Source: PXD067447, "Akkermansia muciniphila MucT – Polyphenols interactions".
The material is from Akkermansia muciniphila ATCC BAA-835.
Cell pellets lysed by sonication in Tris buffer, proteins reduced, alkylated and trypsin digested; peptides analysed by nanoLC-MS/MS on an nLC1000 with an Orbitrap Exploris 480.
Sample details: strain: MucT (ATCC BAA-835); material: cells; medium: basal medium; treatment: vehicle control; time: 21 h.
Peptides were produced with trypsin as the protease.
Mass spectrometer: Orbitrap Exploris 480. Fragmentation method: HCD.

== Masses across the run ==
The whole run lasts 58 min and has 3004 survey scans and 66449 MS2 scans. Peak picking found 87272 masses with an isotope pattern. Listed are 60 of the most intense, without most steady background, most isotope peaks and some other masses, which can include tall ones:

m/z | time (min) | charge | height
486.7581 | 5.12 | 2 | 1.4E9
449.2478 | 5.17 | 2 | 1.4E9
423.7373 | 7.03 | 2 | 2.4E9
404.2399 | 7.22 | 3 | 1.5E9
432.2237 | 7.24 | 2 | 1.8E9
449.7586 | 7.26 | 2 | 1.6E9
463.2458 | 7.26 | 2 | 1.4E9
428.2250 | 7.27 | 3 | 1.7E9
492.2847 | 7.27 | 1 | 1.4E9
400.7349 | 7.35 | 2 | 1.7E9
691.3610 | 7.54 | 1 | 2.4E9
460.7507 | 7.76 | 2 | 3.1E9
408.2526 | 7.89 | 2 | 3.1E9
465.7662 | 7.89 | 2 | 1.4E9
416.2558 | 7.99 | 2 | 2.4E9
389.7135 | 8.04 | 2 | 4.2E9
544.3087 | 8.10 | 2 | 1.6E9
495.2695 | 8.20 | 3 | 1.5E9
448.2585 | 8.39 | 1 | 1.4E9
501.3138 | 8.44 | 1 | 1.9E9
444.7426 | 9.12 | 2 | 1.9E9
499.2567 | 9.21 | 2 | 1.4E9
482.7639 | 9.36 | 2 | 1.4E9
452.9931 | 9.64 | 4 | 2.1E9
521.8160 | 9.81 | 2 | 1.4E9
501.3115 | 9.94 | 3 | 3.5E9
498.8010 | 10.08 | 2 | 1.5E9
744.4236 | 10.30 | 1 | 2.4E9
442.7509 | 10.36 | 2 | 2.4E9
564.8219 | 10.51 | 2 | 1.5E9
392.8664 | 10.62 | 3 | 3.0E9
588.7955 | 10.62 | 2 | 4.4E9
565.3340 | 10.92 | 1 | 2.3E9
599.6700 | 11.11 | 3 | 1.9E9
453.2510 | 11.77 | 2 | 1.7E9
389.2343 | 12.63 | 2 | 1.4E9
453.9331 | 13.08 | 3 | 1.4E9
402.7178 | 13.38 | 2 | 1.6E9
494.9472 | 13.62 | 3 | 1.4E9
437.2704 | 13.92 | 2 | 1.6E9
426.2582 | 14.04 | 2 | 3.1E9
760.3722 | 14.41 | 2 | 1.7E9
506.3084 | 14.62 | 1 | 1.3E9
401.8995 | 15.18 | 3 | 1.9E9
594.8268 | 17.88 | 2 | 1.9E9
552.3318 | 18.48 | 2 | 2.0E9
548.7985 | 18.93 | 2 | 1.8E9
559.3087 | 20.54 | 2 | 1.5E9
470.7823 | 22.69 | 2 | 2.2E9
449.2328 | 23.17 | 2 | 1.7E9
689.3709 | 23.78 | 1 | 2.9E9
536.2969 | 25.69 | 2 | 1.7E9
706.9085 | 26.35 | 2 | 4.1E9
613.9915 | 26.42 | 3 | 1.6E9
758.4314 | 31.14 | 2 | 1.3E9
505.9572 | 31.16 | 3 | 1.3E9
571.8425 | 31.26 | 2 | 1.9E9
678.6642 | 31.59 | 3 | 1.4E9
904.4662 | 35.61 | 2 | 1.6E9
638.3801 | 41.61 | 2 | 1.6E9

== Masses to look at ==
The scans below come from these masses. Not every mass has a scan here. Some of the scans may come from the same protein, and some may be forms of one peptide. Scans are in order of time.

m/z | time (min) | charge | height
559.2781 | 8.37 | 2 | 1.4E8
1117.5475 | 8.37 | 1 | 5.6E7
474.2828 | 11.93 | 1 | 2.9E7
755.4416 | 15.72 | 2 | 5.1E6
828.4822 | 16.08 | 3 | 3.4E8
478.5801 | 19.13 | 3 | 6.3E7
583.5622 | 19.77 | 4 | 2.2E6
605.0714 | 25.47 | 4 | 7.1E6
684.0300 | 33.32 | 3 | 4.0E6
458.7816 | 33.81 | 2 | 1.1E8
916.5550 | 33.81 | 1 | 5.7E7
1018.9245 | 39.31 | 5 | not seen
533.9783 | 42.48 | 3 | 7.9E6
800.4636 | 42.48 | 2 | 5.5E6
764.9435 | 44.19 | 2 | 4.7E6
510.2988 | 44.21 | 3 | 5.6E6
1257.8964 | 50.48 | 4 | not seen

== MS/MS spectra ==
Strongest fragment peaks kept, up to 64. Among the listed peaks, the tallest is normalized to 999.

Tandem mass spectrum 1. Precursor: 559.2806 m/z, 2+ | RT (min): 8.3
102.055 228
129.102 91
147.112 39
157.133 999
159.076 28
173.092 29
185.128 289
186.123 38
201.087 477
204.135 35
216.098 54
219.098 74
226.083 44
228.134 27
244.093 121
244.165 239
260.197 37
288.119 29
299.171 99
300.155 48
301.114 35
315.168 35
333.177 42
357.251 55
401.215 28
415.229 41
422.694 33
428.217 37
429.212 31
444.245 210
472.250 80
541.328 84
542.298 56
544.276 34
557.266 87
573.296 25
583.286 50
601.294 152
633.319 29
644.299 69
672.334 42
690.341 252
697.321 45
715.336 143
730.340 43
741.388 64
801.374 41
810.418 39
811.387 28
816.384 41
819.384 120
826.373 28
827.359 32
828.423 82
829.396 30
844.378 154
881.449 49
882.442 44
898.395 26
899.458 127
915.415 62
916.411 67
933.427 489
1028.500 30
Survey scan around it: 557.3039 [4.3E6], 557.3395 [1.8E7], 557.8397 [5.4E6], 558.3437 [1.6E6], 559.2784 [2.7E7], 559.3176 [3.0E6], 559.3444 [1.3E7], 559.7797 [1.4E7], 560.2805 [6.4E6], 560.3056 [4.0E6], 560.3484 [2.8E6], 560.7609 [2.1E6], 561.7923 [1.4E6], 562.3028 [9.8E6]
Interpretation: AINEGKGASAEA
Estimated confidence: 99%
Fragment matches: 102.055 [imm. E] | 157.133 [a2] | 159.076 [int(AS)] | 185.128 [b2] | 186.123 [int(GK)] | 201.087 [y2-H2O] | 216.098 [int(GAS)] | 219.098 [y2] | 226.083 [int(NE-H2O)] | 228.134 [int(IN)] | 244.093 [int(NE)] | 288.119 [int(SAE)] | 299.171 [b3] | 301.114 [int(NEG)] | 315.168 [int(EGK)] | 428.217 [b4] | 429.212 [int(NEGK)] | 633.319 [y7] | 672.334 [y8-H2O] | 690.341 [y8] | 741.388 [b8] | 801.374 [y9-H2O] | 810.418 [b9-H2O] | 811.387 [b9-NH3] | 819.384 [y9] | 828.423 [b9] | 881.449 [b10-H2O] | 899.458 [b10] | 915.415 [y10-H2O] | 916.411 [y10-H2O iso1] | 933.427 [y10] | 1028.500 [b11]

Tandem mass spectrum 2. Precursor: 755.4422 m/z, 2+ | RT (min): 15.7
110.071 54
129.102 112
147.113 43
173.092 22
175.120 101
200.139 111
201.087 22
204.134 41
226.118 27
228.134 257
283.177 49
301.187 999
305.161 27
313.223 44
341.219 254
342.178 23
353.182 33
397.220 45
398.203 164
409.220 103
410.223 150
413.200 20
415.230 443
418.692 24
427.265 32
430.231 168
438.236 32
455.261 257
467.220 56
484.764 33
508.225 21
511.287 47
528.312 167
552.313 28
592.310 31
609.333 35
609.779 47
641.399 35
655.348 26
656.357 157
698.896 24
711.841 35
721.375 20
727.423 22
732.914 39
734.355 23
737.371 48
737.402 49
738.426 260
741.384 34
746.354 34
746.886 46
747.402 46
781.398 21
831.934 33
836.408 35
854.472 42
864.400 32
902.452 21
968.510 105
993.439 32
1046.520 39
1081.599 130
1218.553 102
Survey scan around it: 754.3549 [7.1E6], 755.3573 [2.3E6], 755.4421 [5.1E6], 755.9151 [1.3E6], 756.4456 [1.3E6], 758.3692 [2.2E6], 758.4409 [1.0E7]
Interpretation: no peptide assigned

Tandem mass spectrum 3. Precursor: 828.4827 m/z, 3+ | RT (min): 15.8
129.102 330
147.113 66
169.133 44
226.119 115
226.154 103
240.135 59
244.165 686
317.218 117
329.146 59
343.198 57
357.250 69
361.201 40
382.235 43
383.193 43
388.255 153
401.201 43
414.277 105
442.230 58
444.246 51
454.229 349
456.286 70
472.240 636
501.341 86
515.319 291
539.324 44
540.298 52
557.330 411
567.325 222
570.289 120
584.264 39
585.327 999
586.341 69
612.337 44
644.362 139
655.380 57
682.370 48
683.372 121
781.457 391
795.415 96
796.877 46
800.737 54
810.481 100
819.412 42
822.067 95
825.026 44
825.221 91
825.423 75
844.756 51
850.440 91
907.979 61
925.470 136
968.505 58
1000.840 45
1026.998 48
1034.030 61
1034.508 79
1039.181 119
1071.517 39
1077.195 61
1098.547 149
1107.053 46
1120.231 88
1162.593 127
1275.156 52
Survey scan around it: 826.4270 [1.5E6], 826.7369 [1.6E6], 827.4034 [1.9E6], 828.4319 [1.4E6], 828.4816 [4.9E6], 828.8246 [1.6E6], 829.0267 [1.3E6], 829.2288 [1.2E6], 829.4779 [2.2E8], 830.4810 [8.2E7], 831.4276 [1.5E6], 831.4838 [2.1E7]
Interpretation: unidentified

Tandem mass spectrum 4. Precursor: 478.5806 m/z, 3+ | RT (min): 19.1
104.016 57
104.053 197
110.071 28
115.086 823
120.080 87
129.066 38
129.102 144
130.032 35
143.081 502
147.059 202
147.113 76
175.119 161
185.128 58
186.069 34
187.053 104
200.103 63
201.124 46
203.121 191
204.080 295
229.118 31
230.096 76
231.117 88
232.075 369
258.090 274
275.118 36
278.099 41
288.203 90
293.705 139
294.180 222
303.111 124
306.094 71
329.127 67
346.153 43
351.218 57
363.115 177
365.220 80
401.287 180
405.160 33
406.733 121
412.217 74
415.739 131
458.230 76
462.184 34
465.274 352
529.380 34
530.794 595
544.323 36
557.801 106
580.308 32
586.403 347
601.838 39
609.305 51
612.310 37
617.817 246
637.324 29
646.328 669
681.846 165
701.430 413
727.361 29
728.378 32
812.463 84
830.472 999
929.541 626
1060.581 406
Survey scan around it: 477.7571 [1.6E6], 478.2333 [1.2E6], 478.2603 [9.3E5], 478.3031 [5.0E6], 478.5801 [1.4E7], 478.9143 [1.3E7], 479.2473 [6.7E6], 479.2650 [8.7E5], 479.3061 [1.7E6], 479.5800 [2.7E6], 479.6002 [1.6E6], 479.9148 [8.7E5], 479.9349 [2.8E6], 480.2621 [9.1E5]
Interpretation: no reliable match

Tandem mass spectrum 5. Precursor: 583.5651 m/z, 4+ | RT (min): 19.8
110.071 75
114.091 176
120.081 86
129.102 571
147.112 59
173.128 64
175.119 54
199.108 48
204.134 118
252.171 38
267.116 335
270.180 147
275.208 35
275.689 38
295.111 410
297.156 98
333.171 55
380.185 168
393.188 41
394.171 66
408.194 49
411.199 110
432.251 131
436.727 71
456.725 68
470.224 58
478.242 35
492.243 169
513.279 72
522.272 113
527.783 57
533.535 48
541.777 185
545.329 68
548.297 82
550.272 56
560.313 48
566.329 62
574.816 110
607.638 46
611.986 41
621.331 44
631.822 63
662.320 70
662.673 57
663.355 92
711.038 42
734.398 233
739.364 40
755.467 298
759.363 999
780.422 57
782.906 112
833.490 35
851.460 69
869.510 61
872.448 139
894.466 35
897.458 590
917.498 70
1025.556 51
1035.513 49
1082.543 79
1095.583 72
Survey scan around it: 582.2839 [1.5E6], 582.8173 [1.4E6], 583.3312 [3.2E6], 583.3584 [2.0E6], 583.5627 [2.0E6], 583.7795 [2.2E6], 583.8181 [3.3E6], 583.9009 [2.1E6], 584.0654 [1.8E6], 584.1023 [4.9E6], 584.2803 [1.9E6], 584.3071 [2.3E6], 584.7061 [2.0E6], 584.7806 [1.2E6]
Interpretation: SLKQSLSEERDLNASLQKER
Estimated confidence: 90%
Fragment matches: 173.128 [a2] | 175.119 [y1] | 432.251 [y3] | 560.313 [y4] | 711.038 [y18+++] | 894.466 [y15++]

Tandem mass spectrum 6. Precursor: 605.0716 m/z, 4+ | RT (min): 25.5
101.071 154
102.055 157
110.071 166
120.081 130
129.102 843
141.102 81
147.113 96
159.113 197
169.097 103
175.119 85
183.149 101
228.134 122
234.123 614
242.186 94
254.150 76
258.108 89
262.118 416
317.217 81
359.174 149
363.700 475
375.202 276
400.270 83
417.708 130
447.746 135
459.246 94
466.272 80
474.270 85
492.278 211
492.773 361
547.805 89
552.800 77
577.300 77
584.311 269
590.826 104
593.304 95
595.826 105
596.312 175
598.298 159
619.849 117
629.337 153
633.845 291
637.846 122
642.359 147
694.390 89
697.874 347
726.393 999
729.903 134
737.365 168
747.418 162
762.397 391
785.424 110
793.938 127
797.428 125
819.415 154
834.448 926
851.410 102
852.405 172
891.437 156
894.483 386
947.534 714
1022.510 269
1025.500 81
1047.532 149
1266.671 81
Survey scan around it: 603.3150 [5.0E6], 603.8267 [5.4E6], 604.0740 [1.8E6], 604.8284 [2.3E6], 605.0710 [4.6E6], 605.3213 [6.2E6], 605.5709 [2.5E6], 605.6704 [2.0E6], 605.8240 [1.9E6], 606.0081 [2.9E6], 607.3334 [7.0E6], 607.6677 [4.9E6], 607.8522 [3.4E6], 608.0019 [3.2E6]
Interpretation: LKLENVHFEGVQEPAPYYRK
Estimated confidence: 99%
Fragment matches: 101.071 [imm. Q] | 102.055 [imm. E] | 110.071 [imm. H] | 120.081 [imm. F] | 129.102 [y1-H2O] | 147.113 [y1] | 242.186 [b2] | 363.700 [y5++] | 447.746 [y7++] | 466.272 [y3] | 584.311 [b10++] | 629.337 [y4] | 633.845 [b11++] | 697.874 [b12++] | 726.393 [y5] | 762.397 [b13++] | 797.428 [y6] | 852.405 [y14-NH3++] | 894.483 [y7] | 1266.671 [b11]

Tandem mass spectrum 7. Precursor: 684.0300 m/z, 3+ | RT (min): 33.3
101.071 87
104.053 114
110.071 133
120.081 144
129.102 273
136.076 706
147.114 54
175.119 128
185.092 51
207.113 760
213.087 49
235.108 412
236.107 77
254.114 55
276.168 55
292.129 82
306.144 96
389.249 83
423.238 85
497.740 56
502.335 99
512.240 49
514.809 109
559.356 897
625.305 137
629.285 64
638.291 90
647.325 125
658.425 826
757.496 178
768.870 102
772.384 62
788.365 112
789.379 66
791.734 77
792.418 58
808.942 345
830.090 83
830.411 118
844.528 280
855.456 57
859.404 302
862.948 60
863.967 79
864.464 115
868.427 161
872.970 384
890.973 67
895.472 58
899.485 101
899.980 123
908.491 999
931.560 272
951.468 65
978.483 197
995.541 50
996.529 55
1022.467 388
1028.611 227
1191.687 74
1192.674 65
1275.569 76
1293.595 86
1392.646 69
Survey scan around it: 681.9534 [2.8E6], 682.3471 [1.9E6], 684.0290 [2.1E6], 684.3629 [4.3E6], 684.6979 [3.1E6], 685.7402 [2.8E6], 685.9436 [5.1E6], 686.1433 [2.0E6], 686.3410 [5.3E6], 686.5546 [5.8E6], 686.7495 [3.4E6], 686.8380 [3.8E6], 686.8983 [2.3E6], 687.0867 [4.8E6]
Interpretation: AYAQGRPDYPSSVVGLLTR
Estimated confidence: 99%
Fragment matches: 101.071 [imm. Q] | 136.076 [imm. Y] | 175.119 [y1] | 185.092 [int(PS)] | 207.113 [a2] | 213.087 [int(PD)] | 235.108 [b2] | 276.168 [y2] | 306.144 [b3] | 389.249 [y3] | 502.335 [y4] | 514.809 [y10++] | 559.356 [y5] | 638.291 [b12-H2O++] | 647.325 [b6] | 658.425 [y6] | 757.496 [y7] | 808.942 [y15++] | 844.528 [y8] | 859.404 [b8] | 863.967 [y16-H2O++] | 864.464 [y16-NH3++] | 872.970 [y16++] | 899.485 [y17-H2O++] | 899.980 [y17-NH3++] | 908.491 [y17++] | 931.560 [y9] | 1022.467 [b9] | 1028.611 [y10] | 1191.687 [y11] | 1275.569 [b12-H2O] | 1293.595 [b12] | 1392.646 [b13]

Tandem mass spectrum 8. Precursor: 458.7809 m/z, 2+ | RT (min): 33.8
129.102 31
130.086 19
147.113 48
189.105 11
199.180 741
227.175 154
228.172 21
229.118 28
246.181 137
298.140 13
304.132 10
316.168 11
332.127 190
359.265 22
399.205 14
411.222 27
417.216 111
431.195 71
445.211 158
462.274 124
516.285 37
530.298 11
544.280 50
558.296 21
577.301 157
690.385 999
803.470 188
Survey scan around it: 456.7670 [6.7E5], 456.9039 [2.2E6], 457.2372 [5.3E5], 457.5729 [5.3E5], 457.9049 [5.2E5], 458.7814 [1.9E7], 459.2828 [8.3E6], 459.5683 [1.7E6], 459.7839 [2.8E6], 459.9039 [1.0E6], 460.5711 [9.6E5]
Interpretation: LILDCIVK
Estimated confidence: 99%
Fragment matches: 129.102 [y1-H2O] | 130.086 [y1-NH3] | 147.113 [y1] | 199.180 [a2] | 227.175 [b2] | 228.172 [y2-H2O] | 229.118 [int(LD)] | 246.181 [y2] | 316.168 [int(CIV)] | 332.127 [int(LDC)] | 359.265 [y3] | 431.195 [int(DCIV)] | 445.211 [int(ILDC)] | 462.274 [y4] | 530.298 [a5] | 558.296 [b5] | 577.301 [y5] | 690.385 [y6] | 803.470 [y7]

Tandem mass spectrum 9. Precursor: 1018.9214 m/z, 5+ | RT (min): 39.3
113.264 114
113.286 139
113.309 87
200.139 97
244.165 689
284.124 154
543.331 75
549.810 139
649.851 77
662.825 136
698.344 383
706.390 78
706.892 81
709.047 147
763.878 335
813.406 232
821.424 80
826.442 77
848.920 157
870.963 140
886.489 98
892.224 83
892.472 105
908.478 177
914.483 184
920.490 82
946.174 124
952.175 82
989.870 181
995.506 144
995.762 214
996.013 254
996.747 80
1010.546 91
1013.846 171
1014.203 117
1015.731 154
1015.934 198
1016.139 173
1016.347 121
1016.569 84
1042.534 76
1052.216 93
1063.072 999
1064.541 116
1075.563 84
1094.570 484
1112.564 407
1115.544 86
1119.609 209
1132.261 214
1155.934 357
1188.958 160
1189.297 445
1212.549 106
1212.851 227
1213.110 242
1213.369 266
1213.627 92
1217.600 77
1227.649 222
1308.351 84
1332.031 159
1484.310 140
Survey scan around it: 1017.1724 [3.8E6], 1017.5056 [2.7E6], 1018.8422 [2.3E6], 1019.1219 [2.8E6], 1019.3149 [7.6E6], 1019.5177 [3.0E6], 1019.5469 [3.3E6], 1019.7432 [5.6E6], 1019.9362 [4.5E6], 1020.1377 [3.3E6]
Interpretation: unknown

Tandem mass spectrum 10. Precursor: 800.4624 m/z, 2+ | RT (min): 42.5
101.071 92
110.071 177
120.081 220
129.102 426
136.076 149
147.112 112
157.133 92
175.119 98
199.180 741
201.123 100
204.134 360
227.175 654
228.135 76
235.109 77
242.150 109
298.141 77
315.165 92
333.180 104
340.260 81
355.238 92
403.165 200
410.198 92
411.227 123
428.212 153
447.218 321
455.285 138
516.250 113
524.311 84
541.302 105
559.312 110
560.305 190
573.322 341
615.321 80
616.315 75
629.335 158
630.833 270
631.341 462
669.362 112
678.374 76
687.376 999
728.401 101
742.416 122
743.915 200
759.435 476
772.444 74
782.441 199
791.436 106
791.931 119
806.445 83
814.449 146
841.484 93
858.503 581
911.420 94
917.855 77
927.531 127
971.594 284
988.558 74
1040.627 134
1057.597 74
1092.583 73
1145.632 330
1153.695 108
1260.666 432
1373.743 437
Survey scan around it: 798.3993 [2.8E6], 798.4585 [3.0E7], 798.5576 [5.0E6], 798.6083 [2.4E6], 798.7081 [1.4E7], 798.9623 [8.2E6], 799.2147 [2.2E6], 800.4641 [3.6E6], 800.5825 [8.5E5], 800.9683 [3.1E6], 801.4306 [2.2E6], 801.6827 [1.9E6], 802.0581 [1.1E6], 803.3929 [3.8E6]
Against scan 8, the neutral mass is about 683.36 Da heavier. Shared peaks include scan 8's b2 and y1. Moved by the same mass: scan 8's y4 to 1145.632 (y10 here), y5 to 1260.666 (y11 here), y6 to 1373.743 (y12 here).
Interpretation: LILDC(pam)IVKAINEGK
Estimated confidence: 90%
Fragment matches: 129.102 [y1-H2O] | 147.112 [y1] | 199.180 [a2] | 204.134 [y2] | 227.175 [b2] | 228.135 [int(IN)] | 315.165 [y3-H2O] | 333.180 [y3] | 340.260 [b3] | 403.165 [int(LDC(pam))] | 428.212 [int(AINE)] | 447.218 [y4] | 455.285 [b4] | 516.250 [int(ILDC(pam))] | 560.305 [y5] | 573.322 [y10++] | 629.335 [b5] | 630.833 [y11++] | 631.341 [y6] | 678.374 [y12-H2O++] | 687.376 [y12++] | 742.416 [b6] | 743.915 [y13++] | 759.435 [y7] | 841.484 [b7] | 858.503 [y8] | 971.594 [y9] | 1040.627 [b9] | 1145.632 [y10] | 1153.695 [b10] | 1260.666 [y11] | 1373.743 [y12]

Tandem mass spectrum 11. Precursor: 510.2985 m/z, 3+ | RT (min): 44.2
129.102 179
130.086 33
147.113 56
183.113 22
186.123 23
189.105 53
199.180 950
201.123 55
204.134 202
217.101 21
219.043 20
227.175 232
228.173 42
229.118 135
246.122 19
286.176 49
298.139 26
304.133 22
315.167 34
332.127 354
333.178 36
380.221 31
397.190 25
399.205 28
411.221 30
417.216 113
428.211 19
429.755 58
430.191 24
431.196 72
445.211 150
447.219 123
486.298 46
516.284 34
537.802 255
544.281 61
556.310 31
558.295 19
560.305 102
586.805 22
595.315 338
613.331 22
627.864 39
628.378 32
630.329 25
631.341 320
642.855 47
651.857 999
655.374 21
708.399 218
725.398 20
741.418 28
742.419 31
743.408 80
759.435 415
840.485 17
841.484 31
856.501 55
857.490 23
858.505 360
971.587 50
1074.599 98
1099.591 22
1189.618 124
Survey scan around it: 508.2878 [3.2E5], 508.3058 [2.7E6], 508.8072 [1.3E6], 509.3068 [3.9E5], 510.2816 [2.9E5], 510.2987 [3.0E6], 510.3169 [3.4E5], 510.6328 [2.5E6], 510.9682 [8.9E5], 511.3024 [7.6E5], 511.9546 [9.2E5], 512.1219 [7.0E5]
Against scan 10, this peptide measures about 71.04 Da lighter. The peaks in common include scan 10's y2, y3, y4, y5, y6, y7, y8 and y9. Shifted by that mass, divided by the ion's charge: scan 10's b5 to 558.295, y10 to 1074.599, y10++ to 537.802, y11 to 1189.618, y11++ to 595.315.
Interpretation: LILDCIVKAINEGK
Estimated confidence: 99%
Fragment matches: 129.102 [y1-H2O] | 130.086 [y1-NH3] | 147.113 [y1] | 186.123 [y2-H2O] | 189.105 [int(CI-CO)] | 199.180 [a2] | 201.123 [int(LD-CO)] | 204.134 [y2] | 217.101 [int(CI)] | 219.043 [int(DC)] | 227.175 [b2] | 229.118 [int(LD)] | 315.167 [y3-H2O] | 332.127 [int(LDC)] | 333.178 [y3] | 380.221 [y7++] | 428.211 [int(AINE)] | 429.755 [y8++] | 430.191 [y4-NH3] | 431.196 [int(DCIV)] | 445.211 [int(ILDC)] | 447.219 [y4] | 486.298 [y9++] | 537.802 [y10++] | 558.295 [b5] | 560.305 [y5] | 586.805 [y11-NH3++] | 595.315 [y11++] | 613.331 [y6-H2O] | 631.341 [y6] | 642.855 [y12-H2O++] | 651.857 [y12++] | 708.399 [y13++] | 741.418 [y7-H2O] | 759.435 [y7] | 841.484 [y8-NH3] | 858.505 [y8] | 971.587 [y9] | 1074.599 [y10] | 1189.618 [y11]

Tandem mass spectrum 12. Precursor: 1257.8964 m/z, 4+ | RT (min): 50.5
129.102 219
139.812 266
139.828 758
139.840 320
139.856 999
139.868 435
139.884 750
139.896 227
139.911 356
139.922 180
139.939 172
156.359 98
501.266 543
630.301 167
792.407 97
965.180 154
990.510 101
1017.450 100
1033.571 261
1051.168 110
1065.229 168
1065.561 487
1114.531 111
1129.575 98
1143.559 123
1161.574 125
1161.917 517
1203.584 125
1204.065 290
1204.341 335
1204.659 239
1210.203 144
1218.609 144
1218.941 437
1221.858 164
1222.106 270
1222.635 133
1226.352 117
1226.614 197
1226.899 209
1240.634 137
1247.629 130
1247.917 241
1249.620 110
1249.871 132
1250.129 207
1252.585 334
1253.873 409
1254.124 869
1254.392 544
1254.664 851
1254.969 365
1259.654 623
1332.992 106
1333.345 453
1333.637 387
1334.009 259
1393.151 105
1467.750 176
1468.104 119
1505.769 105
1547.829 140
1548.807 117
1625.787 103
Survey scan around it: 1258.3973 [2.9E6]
Interpretation: none found

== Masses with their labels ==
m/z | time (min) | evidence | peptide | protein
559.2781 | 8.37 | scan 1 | AINEGKGASAEA | rpsB
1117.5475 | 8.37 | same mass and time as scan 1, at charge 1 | AINEGKGASAEA | rpsB
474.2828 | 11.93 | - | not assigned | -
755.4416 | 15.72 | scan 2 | not assigned | -
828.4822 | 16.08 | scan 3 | not assigned | -
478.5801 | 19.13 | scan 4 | not assigned | -
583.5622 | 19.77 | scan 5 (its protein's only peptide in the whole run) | SLKQSLSEERDLNASLQKER | Uncharacterized protein (B2UPP5) (rests on one peptide)
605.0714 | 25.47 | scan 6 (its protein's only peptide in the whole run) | LKLENVHFEGVQEPAPYYRK | Glycosyl transferase group 1 (B2UPC0) (rests on one peptide)
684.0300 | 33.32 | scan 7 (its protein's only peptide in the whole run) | AYAQGRPDYPSSVVGLLTR | Methyltransferase type 11 (B2UPH8) (rests on one peptide)
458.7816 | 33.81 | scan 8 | LILDCIVK | rpsB
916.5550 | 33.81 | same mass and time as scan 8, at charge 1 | LILDCIVK | rpsB
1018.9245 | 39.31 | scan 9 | not assigned | -
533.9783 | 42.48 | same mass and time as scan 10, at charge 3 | LILDC(pam)IVKAINEGK | rpsB
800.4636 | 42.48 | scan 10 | LILDC(pam)IVKAINEGK | rpsB
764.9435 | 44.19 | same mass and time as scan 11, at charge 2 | LILDCIVKAINEGK | rpsB
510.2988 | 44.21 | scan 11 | LILDCIVKAINEGK | rpsB
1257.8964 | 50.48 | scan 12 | not assigned | -

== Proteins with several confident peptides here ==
- Scans 1, 8, 10 and 11: 3 peptides of Small ribosomal subunit protein uS2 (rpsB, B2UPX6). These scans cover residues 212-231 of its 231 residues.